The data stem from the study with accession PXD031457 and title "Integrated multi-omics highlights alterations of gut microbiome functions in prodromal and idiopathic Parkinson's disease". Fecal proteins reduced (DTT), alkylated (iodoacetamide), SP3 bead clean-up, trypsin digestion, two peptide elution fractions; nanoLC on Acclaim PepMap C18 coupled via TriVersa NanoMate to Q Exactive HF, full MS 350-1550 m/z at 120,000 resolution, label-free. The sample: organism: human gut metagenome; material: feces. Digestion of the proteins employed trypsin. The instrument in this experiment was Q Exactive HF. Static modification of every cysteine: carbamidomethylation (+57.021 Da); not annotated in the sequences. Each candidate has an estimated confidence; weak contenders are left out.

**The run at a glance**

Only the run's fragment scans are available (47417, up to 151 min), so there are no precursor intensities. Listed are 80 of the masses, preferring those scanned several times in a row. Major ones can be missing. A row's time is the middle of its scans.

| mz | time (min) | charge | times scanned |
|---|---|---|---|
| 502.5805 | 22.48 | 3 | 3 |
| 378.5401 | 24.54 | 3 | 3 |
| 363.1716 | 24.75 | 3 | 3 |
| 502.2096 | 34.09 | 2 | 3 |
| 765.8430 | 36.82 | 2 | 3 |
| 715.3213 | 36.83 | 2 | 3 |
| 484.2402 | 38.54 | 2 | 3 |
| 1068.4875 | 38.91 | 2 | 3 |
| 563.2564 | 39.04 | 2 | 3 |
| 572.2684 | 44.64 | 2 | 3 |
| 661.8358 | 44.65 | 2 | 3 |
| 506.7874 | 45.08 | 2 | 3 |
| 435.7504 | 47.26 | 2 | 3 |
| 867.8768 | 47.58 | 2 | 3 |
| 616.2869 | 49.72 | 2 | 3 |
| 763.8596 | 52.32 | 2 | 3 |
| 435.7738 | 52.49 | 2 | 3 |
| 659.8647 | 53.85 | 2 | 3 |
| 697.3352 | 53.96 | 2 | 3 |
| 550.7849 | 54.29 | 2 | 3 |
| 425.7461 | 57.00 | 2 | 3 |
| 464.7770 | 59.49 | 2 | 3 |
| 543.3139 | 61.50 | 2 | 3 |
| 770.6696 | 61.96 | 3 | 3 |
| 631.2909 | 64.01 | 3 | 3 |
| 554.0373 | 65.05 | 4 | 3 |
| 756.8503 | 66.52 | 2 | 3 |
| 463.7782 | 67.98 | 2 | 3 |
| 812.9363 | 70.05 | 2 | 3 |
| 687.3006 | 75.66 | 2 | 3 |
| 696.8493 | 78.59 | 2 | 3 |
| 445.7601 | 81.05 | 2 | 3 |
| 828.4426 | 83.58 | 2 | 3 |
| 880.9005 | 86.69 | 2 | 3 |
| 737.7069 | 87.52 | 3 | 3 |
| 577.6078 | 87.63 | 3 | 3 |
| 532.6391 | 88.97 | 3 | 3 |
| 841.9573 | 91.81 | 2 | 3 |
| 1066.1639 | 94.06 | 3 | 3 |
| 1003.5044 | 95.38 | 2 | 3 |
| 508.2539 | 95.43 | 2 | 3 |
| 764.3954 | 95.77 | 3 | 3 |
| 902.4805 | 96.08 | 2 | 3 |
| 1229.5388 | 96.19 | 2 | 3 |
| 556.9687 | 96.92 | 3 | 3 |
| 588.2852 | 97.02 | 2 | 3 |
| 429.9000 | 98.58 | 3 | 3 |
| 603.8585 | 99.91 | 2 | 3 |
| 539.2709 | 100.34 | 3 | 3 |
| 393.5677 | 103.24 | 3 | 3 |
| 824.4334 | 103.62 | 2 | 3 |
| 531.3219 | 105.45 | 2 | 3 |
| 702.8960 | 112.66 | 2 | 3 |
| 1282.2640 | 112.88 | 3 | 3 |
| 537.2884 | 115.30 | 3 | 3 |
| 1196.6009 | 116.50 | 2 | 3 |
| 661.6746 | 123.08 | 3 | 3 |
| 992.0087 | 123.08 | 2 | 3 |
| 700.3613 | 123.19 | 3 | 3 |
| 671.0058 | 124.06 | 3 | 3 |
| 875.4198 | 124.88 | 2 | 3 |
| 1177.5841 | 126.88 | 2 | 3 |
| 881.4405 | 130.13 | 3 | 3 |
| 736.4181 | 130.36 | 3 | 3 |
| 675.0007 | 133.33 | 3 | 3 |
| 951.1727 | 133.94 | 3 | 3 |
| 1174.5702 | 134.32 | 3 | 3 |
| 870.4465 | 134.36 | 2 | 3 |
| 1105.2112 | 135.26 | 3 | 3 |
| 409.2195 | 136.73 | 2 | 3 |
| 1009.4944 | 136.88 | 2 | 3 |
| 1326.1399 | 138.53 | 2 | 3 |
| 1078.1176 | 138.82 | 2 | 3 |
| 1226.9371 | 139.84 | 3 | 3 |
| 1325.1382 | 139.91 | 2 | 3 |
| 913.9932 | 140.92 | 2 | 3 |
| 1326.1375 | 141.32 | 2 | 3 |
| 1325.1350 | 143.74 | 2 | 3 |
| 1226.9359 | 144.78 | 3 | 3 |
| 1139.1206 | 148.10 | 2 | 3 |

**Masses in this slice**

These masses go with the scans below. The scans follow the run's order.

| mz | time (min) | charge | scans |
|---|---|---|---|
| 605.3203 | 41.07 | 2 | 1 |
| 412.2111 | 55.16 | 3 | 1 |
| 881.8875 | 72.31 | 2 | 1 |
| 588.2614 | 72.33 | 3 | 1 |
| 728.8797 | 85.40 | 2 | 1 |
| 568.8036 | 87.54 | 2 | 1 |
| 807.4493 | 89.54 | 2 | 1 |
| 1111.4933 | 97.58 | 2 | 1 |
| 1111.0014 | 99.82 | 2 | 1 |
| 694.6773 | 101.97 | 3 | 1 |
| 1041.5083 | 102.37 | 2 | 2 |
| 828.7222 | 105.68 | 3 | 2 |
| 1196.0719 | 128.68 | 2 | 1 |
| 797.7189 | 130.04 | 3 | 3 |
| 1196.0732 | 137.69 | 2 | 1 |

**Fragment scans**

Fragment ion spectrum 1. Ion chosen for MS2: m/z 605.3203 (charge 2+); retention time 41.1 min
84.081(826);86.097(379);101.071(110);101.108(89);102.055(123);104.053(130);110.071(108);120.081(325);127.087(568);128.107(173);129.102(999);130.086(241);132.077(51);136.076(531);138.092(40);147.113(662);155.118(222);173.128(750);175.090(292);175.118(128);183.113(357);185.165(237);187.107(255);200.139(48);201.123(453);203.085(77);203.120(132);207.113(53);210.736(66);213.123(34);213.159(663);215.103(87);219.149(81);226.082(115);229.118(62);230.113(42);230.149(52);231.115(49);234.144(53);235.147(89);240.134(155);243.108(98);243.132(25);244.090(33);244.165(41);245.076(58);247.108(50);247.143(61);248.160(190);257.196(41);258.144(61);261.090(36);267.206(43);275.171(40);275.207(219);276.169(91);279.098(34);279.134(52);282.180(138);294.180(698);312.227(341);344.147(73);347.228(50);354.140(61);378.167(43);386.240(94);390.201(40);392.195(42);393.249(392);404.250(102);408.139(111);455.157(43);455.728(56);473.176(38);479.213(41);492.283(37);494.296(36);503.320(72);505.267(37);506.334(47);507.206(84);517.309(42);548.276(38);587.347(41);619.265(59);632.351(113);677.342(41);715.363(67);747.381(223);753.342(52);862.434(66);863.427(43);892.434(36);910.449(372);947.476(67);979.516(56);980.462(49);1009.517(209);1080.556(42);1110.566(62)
Peptide candidates:
1. VTVYDEVEKK (prob. 99%)
Assigned peaks: 129.10 [y1-H2O], 84.08 [imm K-NH3], 173.13 [a2], 147.11 [y1], 136.08 [imm Y], 201.12 [b2], 910.45 [y7], 183.11 [b2-H2O], 130.09 [y1-NH3], 747.38 [y6], 275.21 [y2], 1009.52 [y8], 282.18 [b3-H2O], 102.06 [imm E], 408.14 [int(YDE)], 404.25 [y3], 386.24 [y3-H2O], 101.11 [imm K], 507.21 [int(VYDE)], 344.15 [int(DEV)], 503.32 [y4], 1110.57 [y9], 455.73 [y7²⁺], 378.17 [int(VYD)], 479.21 [int(TVYD)], 257.20 [y2-H2O], 505.27 [y8²⁺], 892.43 [y7-H2O]

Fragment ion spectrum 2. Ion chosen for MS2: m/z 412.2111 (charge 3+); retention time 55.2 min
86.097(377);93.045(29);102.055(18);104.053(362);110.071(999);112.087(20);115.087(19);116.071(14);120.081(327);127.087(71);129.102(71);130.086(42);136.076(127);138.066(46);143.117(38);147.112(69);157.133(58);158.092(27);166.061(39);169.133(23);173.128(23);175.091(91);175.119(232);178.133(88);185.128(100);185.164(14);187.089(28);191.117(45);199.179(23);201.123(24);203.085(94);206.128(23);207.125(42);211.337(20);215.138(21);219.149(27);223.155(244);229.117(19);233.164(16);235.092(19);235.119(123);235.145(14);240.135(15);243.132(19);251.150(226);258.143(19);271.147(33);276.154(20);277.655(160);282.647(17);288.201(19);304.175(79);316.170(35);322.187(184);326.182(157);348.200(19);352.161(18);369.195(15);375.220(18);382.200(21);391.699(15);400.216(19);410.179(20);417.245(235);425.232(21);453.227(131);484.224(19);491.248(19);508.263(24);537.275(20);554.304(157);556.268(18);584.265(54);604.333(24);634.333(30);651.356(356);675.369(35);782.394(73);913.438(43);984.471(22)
Peptide candidates:
1. HLAMMPHLER (prob. 99%)
Assigned peaks: 110.07 [imm H], 86.10 [imm L/I], 104.05 [imm M], 651.36 [y5], 223.16 [a2], 417.25 [y3], 175.12 [y1], 251.15 [b2], 322.19 [b3], 277.66 [y4²⁺], 554.30 [y4], 326.18 [y5²⁺], 453.23 [b4], 235.12 [int(PH)], 185.13 [int(LA)], 203.09 [int(AM)], 175.09 [int(AM-CO)], 304.18 [b3-H2O], 782.39 [y6], 157.13 [int(LA-CO)], 584.27 [b5], 913.44 [y7], 207.13 [int(PH-CO)], 316.17 [int(LAM)], 634.33 [y5-NH3], 158.09 [y1-NH3], 984.47 [y8], 425.23 [a4], 215.14 [int(LE-CO)], 112.09 [imm R-NH3], 537.28 [y4-NH3], 484.22 [y8-NH3²⁺], 400.22 [y3-NH3], 243.13 [int(LE)], 348.20 [int(PHL)], 102.06 [imm E], 391.70 [y6²⁺]

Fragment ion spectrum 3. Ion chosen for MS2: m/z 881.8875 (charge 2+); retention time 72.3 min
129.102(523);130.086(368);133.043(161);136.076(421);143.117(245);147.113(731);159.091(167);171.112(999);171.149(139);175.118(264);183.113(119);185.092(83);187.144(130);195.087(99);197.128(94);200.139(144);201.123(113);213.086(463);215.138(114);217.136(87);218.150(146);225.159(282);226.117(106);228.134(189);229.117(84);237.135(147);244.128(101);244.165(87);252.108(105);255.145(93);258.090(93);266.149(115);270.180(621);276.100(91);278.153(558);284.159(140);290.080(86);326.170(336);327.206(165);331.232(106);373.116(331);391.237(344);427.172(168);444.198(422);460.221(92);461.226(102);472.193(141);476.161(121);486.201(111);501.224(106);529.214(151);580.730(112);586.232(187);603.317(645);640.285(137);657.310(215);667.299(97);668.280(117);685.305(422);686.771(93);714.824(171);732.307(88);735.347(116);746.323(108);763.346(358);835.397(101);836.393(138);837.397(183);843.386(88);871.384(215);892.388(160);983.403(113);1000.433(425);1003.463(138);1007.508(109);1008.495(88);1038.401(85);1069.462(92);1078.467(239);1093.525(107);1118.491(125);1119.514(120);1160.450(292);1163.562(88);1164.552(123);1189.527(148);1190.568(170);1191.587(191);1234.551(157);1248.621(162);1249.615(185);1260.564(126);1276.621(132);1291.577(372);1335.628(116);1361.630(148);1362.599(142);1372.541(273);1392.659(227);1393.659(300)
Peptide candidates:
1. YGNHGGVWECPDLMK (prob. 99%)
Assigned peaks: 147.11 [y1], 603.32 [y5], 278.15 [y2], 129.10 [y1-H2O], 1000.43 [b9], 685.31 [b7], 444.20 [a4], 136.08 [imm Y], 1291.58 [y11], 130.09 [y1-NH3], 763.35 [y6], 391.24 [y3], 326.17 [int(PDL)], 373.12 [int(CPD)], 1160.45 [b10], 1372.54 [b12], 1078.47 [y8], 657.31 [a7], 871.38 [b8], 586.23 [b6], 714.82 [y12²⁺], 159.09 [imm W], 133.04 [imm C(cam)], 892.39 [y7], 1234.55 [y10], 529.21 [b5], 472.19 [b4], 476.16 [int(WEC)], 668.28 [b7-NH3], 983.40 [b9-NH3], 580.73 [b10²⁺], 486.20 [int(CPDL)], 746.32 [y6-NH3], 252.11 [int(HGG)], 667.30 [b7-H2O], 686.77 [b12²⁺], 843.39 [a8]

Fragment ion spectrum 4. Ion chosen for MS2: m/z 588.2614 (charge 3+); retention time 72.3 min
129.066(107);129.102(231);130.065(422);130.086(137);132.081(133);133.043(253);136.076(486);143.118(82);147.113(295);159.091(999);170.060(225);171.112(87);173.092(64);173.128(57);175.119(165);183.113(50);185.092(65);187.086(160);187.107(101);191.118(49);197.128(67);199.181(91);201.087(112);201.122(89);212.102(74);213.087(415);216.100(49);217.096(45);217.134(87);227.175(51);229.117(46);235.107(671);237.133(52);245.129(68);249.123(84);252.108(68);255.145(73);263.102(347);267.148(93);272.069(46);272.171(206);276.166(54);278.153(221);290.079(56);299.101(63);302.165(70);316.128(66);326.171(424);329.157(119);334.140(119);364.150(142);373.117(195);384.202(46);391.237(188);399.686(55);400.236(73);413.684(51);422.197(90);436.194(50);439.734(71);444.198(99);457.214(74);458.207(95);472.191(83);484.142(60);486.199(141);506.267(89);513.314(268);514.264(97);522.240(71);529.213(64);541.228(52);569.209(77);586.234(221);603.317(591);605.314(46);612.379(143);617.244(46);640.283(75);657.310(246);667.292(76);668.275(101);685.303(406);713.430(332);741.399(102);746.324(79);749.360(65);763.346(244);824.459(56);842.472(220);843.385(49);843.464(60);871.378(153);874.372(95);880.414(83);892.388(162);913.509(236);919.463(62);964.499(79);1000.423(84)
Same neutral mass as scan 3, at another charge and at about the same time. Recurring here: that scan's b8, b9, y1, y2, y3, y5, y6 and y7.
Peptide candidates:
1. YGNHGGVWECPDLMK (prob. 99%)
Assigned peaks: 159.09 [imm W], 603.32 [y5], 136.08 [imm Y], 326.17 [int(PDL)], 685.30 [b7], 147.11 [y1], 133.04 [imm C(cam)], 657.31 [a7], 763.35 [y6], 129.10 [y1-H2O], 278.15 [y2], 586.23 [b6], 373.12 [int(CPD)], 391.24 [y3], 892.39 [y7], 871.38 [b8], 486.20 [int(CPDL)], 130.09 [y1-NH3], 668.28 [b7-NH3], 444.20 [a4], 874.37 [y7-H2O], 506.27 [y4], 1000.42 [b9], 472.19 [b4], 746.32 [y6-NH3], 569.21 [b6-NH3], 667.29 [b7-H2O], 457.21 [int(PDLM)], 302.17 [y5²⁺], 252.11 [int(HGG)], 529.21 [b5], 436.19 [b8²⁺], 843.39 [a8]

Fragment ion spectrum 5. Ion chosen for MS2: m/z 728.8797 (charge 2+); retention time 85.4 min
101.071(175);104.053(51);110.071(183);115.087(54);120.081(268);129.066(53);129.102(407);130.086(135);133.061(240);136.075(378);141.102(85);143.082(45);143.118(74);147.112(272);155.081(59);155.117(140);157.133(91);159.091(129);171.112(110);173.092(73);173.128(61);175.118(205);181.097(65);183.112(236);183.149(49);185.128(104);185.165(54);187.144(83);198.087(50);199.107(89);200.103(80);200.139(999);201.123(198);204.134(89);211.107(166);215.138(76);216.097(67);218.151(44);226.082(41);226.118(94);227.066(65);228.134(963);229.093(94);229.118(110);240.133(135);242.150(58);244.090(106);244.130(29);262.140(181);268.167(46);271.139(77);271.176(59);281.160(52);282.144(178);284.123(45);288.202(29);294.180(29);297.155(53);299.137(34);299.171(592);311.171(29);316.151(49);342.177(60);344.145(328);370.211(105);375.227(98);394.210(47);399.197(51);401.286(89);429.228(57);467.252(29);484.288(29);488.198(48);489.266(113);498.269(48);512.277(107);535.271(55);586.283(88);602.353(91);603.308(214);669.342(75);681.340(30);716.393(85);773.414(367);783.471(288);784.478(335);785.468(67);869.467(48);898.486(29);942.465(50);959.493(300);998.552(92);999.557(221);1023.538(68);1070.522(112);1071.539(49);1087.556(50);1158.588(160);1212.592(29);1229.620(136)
Peptide candidates:
1. NLAAQWGLNNIDK (prob. 99%)
Assigned peaks: 200.14 [a2], 228.13 [b2], 299.17 [b3], 129.10 [y1-H2O], 773.41 [y7], 959.49 [y8], 147.11 [y1], 603.31 [y5], 201.12 [int(ID-CO)], 262.14 [y2], 282.14 [b3-NH3], 101.07 [imm Q], 211.11 [b2-NH3], 1158.59 [y10], 1229.62 [y11], 130.09 [y1-NH3], 159.09 [imm W], 489.27 [y4], 1070.52 [y9-NH3], 229.12 [int(ID)], 171.11 [int(GL)], 370.21 [b4], 185.13 [int(LA)], 375.23 [y3], 229.09 [int(NN)], 157.13 [int(LA-CO)], 586.28 [y5-NH3], 716.39 [y6], 200.10 [int(AQ)], 271.14 [int(AAQ)], 143.12 [int(GL-CO)], 342.18 [int(LNN)], 271.18 [a3], 535.27 [y9-H2O²⁺], 115.09 [int(AA-CO)], 281.16 [b3-H2O], 399.20 [int(GLNN)], 942.47 [y8-NH3], 1087.56 [y9], 498.27 [b5], 143.08 [int(AA)], 1212.59 [y11-NH3], 244.13 [y2-H2O]

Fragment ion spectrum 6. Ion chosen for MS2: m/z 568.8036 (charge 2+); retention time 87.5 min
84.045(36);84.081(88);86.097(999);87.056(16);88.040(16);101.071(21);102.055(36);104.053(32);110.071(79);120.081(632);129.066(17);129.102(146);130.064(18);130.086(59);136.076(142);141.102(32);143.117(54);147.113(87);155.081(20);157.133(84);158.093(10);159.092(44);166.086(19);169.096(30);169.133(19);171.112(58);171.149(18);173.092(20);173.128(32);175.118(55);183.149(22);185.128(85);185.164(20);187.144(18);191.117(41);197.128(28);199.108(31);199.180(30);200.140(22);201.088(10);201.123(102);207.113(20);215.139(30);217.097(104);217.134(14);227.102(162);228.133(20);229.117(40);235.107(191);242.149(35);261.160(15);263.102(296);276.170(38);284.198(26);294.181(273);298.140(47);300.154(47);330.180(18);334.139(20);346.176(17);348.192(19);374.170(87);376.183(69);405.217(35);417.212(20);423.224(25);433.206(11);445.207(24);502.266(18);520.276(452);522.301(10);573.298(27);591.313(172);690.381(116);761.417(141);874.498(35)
Peptide candidates:
1. FDIAVAPEFK (prob. 99%)
Assigned peaks: 86.10 [imm L/I], 120.08 [imm F], 520.28 [y4], 263.10 [b2], 294.18 [y2], 235.11 [a2], 591.31 [y5], 227.10 [int(PE)], 129.10 [y1-H2O], 761.42 [y7], 690.38 [y6], 201.12 [int(DI-CO)], 84.08 [imm K-NH3], 147.11 [y1], 374.17 [int(PEF)], 185.13 [int(IA)], 157.13 [int(IA-CO)], 376.18 [b3], 130.09 [y1-NH3], 171.11 [int(AV)], 143.12 [int(AV-CO)], 300.15 [int(DIA)], 298.14 [int(APE)], 229.12 [int(DI)], 276.17 [y2-H2O], 84.05 [imm E-H2O], 102.06 [imm E], 405.22 [y3-H2O], 242.15 [int(AVA)], 874.50 [y8], 141.10 [int(AP-CO)], 199.11 [int(PE-CO)], 169.10 [int(AP)], 573.30 [y5-H2O], 284.20 [int(IAV)], 423.22 [y3], 445.21 [int(APEF)], 348.19 [a3], 502.27 [y4-H2O], 88.04 [imm D]

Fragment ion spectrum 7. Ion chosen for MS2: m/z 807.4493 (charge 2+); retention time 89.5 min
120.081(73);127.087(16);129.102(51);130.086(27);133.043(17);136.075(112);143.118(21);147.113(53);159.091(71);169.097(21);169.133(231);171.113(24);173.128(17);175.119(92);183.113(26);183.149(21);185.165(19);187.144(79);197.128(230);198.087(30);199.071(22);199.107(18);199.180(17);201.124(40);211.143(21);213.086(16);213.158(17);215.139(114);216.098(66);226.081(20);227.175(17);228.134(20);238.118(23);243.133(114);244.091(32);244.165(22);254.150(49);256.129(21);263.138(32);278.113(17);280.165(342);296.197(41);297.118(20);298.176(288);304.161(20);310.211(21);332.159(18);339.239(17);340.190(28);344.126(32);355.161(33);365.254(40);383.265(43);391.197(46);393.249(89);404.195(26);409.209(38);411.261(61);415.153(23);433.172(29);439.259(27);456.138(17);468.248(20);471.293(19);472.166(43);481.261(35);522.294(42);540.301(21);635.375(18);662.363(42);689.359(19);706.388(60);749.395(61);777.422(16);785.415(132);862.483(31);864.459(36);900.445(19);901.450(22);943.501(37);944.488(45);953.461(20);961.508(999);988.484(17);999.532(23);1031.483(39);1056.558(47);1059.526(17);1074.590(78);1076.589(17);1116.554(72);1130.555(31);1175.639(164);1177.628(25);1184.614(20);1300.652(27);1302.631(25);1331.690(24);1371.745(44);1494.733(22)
Peptide candidates:
1. IEPVTIPSAPAYLSR (prob. 99%)
Assigned peaks: 961.51 [y9], 280.17 [int(PVT-H2O)], 298.18 [int(PVT)], 1175.64 [y11], 215.14 [a2], 243.13 [b2], 136.08 [imm Y], 175.12 [y1], 1074.59 [y10], 411.26 [a4], 706.39 [y6], 944.49 [y9-NH3], 1371.75 [y13], 522.29 [b5-H2O], 943.50 [y9-H2O], 864.46 [y8], 481.26 [y9²⁺], 340.19 [b3], 439.26 [b4], 238.12 [int(PSA-H2O)], 540.30 [b5], 256.13 [int(PSA)], 689.36 [y6-NH3], 635.38 [b6-H2O], 332.16 [int(PAY)], 1076.59 [b11], 777.42 [y7]

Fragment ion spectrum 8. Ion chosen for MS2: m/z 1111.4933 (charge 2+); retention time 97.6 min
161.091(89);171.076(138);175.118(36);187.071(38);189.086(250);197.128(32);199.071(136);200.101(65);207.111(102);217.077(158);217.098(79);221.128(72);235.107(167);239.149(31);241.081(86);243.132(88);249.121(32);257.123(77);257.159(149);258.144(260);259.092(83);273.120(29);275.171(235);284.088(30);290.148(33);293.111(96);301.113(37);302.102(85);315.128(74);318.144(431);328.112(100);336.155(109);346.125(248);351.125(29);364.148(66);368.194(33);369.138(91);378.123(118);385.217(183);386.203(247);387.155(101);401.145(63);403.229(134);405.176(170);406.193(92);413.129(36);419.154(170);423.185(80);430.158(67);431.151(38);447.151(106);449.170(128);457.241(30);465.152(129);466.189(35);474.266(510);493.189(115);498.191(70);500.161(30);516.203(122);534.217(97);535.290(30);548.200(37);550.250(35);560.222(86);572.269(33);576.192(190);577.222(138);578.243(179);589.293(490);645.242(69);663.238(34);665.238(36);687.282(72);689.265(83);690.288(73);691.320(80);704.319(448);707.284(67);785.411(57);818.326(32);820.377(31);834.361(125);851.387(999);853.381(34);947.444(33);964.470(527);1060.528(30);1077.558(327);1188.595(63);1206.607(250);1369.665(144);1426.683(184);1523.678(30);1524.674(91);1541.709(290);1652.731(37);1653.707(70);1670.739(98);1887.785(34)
Peptide candidates:
1. STFSEEN(+0.98)GYELIFDDAQQK (prob. 99%)
Assigned peaks: 851.39 [y7], 964.47 [y8], 474.27 [y4], 589.29 [y5], 704.32 [y6], 318.14 [b3-H2O], 1077.56 [y9], 1541.71 [y13], 258.14 [y2-NH3], 189.09 [b2], 1206.61 [y10], 346.13 [int(SEE)], 386.20 [y3-NH3], 275.17 [y2], 1426.68 [y12], 385.22 [y3-H2O], 405.18 [b4-H2O], 235.11 [int(FS)], 257.16 [y2-H2O], 1369.67 [y11], 171.08 [b2-H2O], 403.23 [y3], 834.36 [y7-NH3], 493.19 [int(FSEE)], 336.16 [b3], 207.11 [int(FS-CO)], 328.11 [int(SEE-H2O)], 1670.74 [y14], 534.22 [b5-H2O], 293.11 [int(YE)], 1524.67 [y13-NH3], 161.09 [a2], 243.13 [int(EL)], 241.08 [int(EE-H2O)], 259.09 [int(EE)], 423.19 [b4], 217.10 [int(FS-H2O)], 257.12 [int(QQ)], 315.13 [int(DAQ)], 221.13 [int(TF-CO)], 430.16 [int(DDAQ)], 364.15 [int(FSE)], 200.10 [int(AQ)], 1188.60 [y10-H2O], 187.07 [int(DA)], 1652.73 [y14-H2O], 572.27 [y5-NH3], 947.44 [y8-NH3], 249.12 [int(TF)], 1060.53 [y9-NH3], 457.24 [y4-NH3]

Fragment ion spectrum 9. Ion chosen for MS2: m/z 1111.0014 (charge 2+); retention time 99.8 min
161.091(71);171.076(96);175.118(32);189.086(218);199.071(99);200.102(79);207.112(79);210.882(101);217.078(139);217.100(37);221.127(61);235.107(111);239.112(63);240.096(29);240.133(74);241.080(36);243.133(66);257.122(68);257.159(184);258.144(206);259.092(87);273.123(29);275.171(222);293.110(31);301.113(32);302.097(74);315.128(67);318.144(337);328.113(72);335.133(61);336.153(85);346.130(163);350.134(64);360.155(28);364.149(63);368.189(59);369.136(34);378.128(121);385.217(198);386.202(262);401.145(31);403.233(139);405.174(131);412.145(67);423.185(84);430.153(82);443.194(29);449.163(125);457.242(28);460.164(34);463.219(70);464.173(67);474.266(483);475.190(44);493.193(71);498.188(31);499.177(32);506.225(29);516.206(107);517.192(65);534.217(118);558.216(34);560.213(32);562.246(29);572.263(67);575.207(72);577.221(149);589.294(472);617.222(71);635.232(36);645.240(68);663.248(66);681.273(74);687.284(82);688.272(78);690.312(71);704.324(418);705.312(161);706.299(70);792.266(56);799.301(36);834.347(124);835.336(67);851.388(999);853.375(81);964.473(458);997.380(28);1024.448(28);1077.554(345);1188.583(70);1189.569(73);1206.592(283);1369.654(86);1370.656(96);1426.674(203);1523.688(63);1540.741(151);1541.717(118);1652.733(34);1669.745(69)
Against scan 8, this peptide measures about 0.98 Da lighter. The peaks in common include that scan's y5, y6, y7, y8, y9, y10, y11 and y12. Shifted by that mass: scan 8's y13 to 1540.74, y14 to 1669.75.
Peptide candidates:
1. STFSEENGYELIFDDAQQK (prob. 99%)
Assigned peaks: 851.39 [y7], 474.27 [y4], 589.29 [y5], 964.47 [y8], 704.32 [y6], 1077.55 [y9], 318.14 [b3-H2O], 1206.59 [y10], 386.20 [y3-NH3], 275.17 [y2], 189.09 [b2], 258.14 [y2-NH3], 1426.67 [y12], 385.22 [y3-H2O], 257.16 [y2-H2O], 1540.74 [y13], 403.23 [y3], 405.17 [b4-H2O], 449.16 [int(FDDA)], 834.35 [y7-NH3], 378.13 [int(FDD)], 534.22 [b5-H2O], 235.11 [int(FS)], 171.08 [b2-H2O], 1370.66 [y11 isotope], 259.09 [int(EE)], 1369.65 [y11], 336.15 [b3], 423.19 [b4], 430.15 [int(EENG)], 687.28 [y6-NH3], 207.11 [int(FS-CO)], 200.10 [int(AQ)], 302.10 [int(DDA)], 681.27 [b6], 1189.57 [y10-NH3], 161.09 [a2], 493.19 [int(FSEE)], 1188.58 [y10-H2O], 463.22 [int(GYEL)], 1669.75 [y14], 257.12 [int(QQ)], 315.13 [int(DAQ)], 572.26 [y5-NH3], 464.17 [int(ENGY)], 243.13 [int(EL)], 350.13 [int(GYE)], 364.15 [int(FSE)], 1523.69 [y13-NH3], 335.13 [int(NGY)], 241.08 [int(EE-H2O)], 460.16 [int(SEEN)], 1652.73 [y14-NH3], 301.11 [int(ENG)], 997.38 [b9-H2O], 457.24 [y4-NH3]

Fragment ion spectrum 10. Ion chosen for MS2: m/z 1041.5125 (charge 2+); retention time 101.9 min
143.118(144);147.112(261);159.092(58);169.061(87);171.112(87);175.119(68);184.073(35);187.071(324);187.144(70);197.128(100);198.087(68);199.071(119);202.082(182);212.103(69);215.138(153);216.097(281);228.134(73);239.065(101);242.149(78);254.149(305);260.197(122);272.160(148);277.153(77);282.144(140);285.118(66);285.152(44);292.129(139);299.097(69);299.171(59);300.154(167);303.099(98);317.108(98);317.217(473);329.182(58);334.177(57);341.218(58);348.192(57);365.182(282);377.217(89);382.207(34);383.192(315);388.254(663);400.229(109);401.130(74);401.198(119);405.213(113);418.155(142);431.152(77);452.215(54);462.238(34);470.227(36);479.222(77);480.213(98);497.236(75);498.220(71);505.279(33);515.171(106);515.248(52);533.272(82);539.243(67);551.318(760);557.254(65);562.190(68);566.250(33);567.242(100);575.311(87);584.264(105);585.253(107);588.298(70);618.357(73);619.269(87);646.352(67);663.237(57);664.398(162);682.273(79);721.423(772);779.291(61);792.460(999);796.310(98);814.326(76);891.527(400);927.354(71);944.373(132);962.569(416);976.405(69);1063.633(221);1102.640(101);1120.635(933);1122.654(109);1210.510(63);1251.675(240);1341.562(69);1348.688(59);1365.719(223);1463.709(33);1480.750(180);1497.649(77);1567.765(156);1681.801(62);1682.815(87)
Peptide candidates:
1. EGITNSDNMGTAVAGLYAGLK (prob. 99%)
Assigned peaks: 792.46 [y8], 1120.64 [y12], 721.42 [y7], 551.32 [y5], 388.25 [y4], 317.22 [y3], 962.57 [y10], 891.53 [y9], 187.07 [b2], 383.19 [b4-H2O], 216.10 [int(TN)], 147.11 [y1], 1251.68 [y13], 1365.72 [y14], 202.08 [int(NS)], 1480.75 [y15], 300.15 [b3], 664.40 [y6], 1567.77 [y16], 215.14 [int(IT)], 272.16 [a3], 143.12 [int(GI-CO)], 418.16 [int(TNSD)], 282.14 [b3-H2O], 292.13 [int(YAG)], 944.37 [b9-H2O], 260.20 [y2], 401.20 [b4], 405.21 [int(AGLY)], 585.25 [b6-NH3], 584.26 [b6-H2O], 197.13 [int(IT-H2O)], 317.11 [int(NSD)], 169.06 [b2-H2O], 171.11 [int(GI)], 242.15 [int(AVA)], 277.15 [int(LY)], 431.15 [int(NSDN)], 814.33 [b8-NH3], 497.24 [b5-H2O], 228.13 [int(VAG)], 498.22 [b5-NH3], 187.14 [int(IT-CO)], 299.10 [int(NSD-H2O)], 198.09 [int(TN-H2O)], 299.17 [int(AVAG)], 1348.69 [y14-NH3], 329.18 [int(ITN)], 341.22 [int(VAGL)], 348.19 [int(LYA)], 334.18 [int(GLY)], 515.25 [b5], 184.07 [int(NS-H2O)], 1463.71 [y15-NH3]

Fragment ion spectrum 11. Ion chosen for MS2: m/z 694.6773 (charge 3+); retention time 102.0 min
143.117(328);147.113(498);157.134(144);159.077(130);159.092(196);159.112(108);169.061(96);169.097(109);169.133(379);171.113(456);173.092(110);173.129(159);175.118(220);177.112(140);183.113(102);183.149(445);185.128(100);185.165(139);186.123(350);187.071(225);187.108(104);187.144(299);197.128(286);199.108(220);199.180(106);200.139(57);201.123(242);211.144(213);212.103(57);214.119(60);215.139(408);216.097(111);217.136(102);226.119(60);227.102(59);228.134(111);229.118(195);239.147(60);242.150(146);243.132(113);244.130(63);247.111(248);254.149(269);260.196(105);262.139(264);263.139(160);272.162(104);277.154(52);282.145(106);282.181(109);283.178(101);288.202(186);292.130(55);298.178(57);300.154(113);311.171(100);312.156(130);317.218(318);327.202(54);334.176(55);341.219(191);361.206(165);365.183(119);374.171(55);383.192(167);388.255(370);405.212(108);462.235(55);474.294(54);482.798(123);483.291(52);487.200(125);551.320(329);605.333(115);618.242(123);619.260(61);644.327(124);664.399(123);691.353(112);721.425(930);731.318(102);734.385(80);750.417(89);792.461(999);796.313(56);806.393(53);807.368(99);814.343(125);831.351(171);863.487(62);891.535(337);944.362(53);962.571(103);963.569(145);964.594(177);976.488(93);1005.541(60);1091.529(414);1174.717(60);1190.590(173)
Same neutral mass as scan 10, at another charge and at about the same time. Recurring here: that scan's y3, y4, y5, y6, y7, y8, y9 and y10.
Peptide candidates:
1. EGITNSDNMGTAVAGLYAGLK (prob. 99%)
Assigned peaks: 792.46 [y8], 721.43 [y7], 147.11 [y1], 388.26 [y4], 891.54 [y9], 551.32 [y5], 317.22 [y3], 187.07 [b2], 341.22 [int(VAGL)], 831.35 [b8], 383.19 [b4-H2O], 242.15 [int(AVA)], 159.08 [a2], 664.40 [y6], 300.15 [b3], 228.13 [int(VAG)], 405.21 [int(AGLY)], 159.11 [y3²⁺], 282.15 [b3-H2O], 260.20 [y2], 272.16 [a3], 962.57 [y10], 169.06 [b2-H2O], 292.13 [int(YAG)], 334.18 [int(GLY)]
Likely co-fragmented peptide: TPVDELEMIVDK, 2+, precursor 694.85. Ions: 199.11 [b2], 262.14 [y2], 298.18 [b3], 361.21 [y3], 474.29 [y4], 605.33 [y5], 1091.53 [y9], 1190.59 [y10]

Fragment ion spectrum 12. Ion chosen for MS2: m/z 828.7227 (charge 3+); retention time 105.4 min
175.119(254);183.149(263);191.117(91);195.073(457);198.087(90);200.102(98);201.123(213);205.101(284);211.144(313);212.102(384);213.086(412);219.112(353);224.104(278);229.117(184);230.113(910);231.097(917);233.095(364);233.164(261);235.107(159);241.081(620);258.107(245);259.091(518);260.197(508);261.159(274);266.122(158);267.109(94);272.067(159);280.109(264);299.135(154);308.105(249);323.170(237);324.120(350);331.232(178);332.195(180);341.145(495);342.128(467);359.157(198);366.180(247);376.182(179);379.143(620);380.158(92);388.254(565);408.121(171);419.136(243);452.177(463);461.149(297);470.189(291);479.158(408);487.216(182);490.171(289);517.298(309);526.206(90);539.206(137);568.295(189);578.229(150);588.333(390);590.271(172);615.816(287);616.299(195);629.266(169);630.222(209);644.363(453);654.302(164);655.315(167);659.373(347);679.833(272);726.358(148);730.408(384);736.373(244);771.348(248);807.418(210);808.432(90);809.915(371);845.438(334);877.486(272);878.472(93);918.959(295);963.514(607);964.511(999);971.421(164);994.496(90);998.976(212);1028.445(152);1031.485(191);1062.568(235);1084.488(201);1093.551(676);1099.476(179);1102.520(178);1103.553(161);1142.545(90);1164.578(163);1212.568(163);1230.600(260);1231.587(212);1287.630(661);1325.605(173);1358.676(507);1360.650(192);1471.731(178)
Peptide candidates:
1. EETQCFAFLAGHESFAAAEGAIK (prob. 99%)
Assigned peaks: 964.51 [y10], 231.10 [a2], 1093.55 [y11], 1287.63 [y13], 379.14 [int(CFA)], 241.08 [b2-H2O], 388.25 [y4], 259.09 [b2], 260.20 [y2], 1358.68 [y14], 341.15 [int(ETQ-H2O)], 342.13 [b3-H2O], 588.33 [y6], 730.41 [y8], 809.92 [y16²⁺], 659.37 [y7], 845.44 [y17²⁺], 517.30 [y5], 918.96 [y18²⁺], 470.19 [b4-H2O], 615.82 [y12²⁺], 679.83 [y14²⁺], 877.49 [y9], 1230.60 [y12], 366.18 [int(FAF)], 258.11 [int(AEG)], 736.37 [y15²⁺], 998.98 [y19²⁺], 630.22 [b5-H2O], 359.16 [int(ETQ)], 332.20 [int(AFL)], 1471.73 [y15], 331.23 [y3], 266.12 [int(AGH)]

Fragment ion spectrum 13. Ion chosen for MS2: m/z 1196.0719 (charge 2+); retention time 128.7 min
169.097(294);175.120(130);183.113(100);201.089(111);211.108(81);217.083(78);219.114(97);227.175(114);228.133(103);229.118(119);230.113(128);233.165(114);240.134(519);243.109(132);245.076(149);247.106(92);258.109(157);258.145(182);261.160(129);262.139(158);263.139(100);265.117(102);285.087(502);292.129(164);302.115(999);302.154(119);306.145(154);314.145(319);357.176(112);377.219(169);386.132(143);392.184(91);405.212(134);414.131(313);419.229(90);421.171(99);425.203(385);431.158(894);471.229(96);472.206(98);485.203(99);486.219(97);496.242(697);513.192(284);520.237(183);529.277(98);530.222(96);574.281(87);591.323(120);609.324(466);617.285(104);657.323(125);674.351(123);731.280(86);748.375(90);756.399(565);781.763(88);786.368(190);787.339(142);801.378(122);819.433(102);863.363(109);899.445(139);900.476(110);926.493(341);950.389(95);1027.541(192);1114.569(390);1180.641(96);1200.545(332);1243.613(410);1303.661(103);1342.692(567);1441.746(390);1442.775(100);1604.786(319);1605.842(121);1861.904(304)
Peptide candidates:
1. WDEVGAEYVVESTGLFLAYDK (prob. 99%)
Assigned peaks: 302.12 [b2], 431.16 [b3], 496.24 [y4], 1342.69 [y12], 756.40 [y6], 609.32 [y5], 1243.61 [y11], 1114.57 [y10], 1441.75 [y13], 425.20 [y3], 926.49 [y8], 1861.90 [y17], 1027.54 [y9], 262.14 [y2], 258.11 [int(GAE)], 245.08 [int(DE)], 787.34 [b7], 261.16 [int(LF)], 591.32 [y5-H2O], 229.12 [int(EV)], 233.17 [int(LF-CO)], 357.18 [int(EVGA)], 201.09 [int(AE)], 228.13 [int(VGA)], 263.14 [int(YV)], 421.17 [int(GAEY)], 530.22 [b4], 950.39 [b8], 392.18 [int(EYV)], 419.23 [int(TGLF)], 211.11 [int(EV-H2O)], 217.08 [int(ES)]

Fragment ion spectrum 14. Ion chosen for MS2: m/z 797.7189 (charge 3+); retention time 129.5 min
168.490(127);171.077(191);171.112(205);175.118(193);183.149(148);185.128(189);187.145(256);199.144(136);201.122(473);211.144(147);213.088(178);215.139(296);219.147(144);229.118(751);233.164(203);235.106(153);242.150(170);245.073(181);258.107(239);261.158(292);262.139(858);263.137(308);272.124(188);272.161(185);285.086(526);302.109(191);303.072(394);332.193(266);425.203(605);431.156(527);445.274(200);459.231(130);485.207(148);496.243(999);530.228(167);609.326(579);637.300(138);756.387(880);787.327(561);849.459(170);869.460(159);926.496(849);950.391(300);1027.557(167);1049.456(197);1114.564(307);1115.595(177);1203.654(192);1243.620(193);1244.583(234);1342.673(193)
Same neutral mass as scan 13, at another charge. The peaks in common include scan 13's y4, y5, y6, y8, y9, y10, y11 and y12.
Peptide candidates:
1. WDEVGAEYVVESTGLFLAYDK (prob. 99%)
Assigned peaks: 496.24 [y4], 756.39 [y6], 262.14 [y2], 926.50 [y8], 229.12 [int(EV)], 425.20 [y3], 609.33 [y5], 787.33 [b7], 431.16 [b3], 201.12 [int(EV-CO)], 263.14 [int(YV)], 1114.56 [y10], 950.39 [b8], 261.16 [int(LF)], 258.11 [int(GAE)], 171.11 [int(GL)], 233.16 [int(LF-CO)], 1049.46 [b9], 1243.62 [y11], 1342.67 [y12], 302.11 [b2], 185.13 [int(LA)], 272.16 [int(TGL)], 530.23 [b4], 1027.56 [y9], 869.46 [y7], 235.11 [int(AY)], 199.14 [int(VV)]

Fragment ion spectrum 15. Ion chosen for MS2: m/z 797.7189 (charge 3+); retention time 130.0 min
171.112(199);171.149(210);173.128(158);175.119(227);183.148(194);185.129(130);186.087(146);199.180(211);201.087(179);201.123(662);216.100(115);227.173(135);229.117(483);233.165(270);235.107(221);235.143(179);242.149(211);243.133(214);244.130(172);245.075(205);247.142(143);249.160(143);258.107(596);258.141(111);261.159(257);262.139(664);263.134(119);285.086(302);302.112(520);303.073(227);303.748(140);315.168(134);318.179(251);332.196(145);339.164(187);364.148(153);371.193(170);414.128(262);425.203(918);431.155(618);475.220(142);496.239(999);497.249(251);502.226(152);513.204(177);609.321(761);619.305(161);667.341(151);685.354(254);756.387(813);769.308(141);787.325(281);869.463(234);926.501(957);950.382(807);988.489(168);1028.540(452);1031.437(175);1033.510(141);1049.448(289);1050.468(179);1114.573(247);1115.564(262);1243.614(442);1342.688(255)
The same precursor as scan 14. Shared peaks include scan 14's y4, y5, y6, y7, y8, y10, y11 and y12.
Peptide candidates:
1. WDEVGAEYVVESTGLFLAYDK (prob. 99%)
Assigned peaks: 496.24 [y4], 926.50 [y8], 425.20 [y3], 756.39 [y6], 950.38 [b8], 609.32 [y5], 262.14 [y2], 201.12 [int(EV-CO)], 431.16 [b3], 258.11 [int(GAE)], 302.11 [b2], 229.12 [int(EV)], 1243.61 [y11], 1049.45 [b9], 787.33 [b7], 233.17 [int(LF-CO)], 261.16 [int(LF)], 1342.69 [y12], 318.18 [int(GLF)], 1114.57 [y10], 869.46 [y7], 235.11 [int(AY)], 245.08 [int(DE)], 171.11 [int(GL)], 201.09 [int(AE)], 1031.44 [b9-H2O], 244.13 [y2-H2O], 364.15 [int(AEY)], 332.20 [int(FLA)], 769.31 [b7-H2O], 185.13 [int(LA)]

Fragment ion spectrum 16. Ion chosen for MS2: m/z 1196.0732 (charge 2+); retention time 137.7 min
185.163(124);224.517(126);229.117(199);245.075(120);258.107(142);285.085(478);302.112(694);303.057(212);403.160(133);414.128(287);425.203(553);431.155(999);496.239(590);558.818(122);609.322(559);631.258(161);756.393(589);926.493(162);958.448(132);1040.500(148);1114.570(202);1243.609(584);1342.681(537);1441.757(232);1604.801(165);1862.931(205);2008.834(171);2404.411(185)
Same precursor as scan 13, but 9 min later. The peaks in common include scan 13's y4, y5, y6, y8, y10, y11, y12 and y13.
Peptide candidates:
1. WDEVGAEYVVESTGLFLAYDK (prob. 99%)
Assigned peaks: 431.16 [b3], 302.11 [b2], 496.24 [y4], 756.39 [y6], 1243.61 [y11], 609.32 [y5], 425.20 [y3], 1342.68 [y12], 1441.76 [y13], 1114.57 [y10], 229.12 [int(EV)], 1604.80 [y14], 926.49 [y8], 258.11 [int(GAE)], 403.16 [a3], 245.08 [int(DE)]

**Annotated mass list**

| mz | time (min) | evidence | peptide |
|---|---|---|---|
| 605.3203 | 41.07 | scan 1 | VTVYDEVEKK |
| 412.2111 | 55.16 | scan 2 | HLAMMPHLER |
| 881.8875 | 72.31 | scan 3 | YGNHGGVWECPDLMK |
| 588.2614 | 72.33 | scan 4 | YGNHGGVWECPDLMK |
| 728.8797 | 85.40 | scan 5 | NLAAQWGLNNIDK |
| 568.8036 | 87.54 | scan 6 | FDIAVAPEFK |
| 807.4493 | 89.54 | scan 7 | IEPVTIPSAPAYLSR |
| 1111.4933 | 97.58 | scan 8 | STFSEEN(+0.98)GYELIFDDAQQK |
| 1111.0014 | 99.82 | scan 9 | STFSEENGYELIFDDAQQK |
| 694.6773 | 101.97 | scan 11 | EGITNSDNMGTAVAGLYAGLK |
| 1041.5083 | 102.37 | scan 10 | EGITNSDNMGTAVAGLYAGLK |
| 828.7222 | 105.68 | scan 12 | EETQCFAFLAGHESFAAAEGAIK |
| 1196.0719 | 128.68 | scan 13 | WDEVGAEYVVESTGLFLAYDK |
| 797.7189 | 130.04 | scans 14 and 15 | WDEVGAEYVVESTGLFLAYDK |
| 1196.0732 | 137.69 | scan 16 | WDEVGAEYVVESTGLFLAYDK |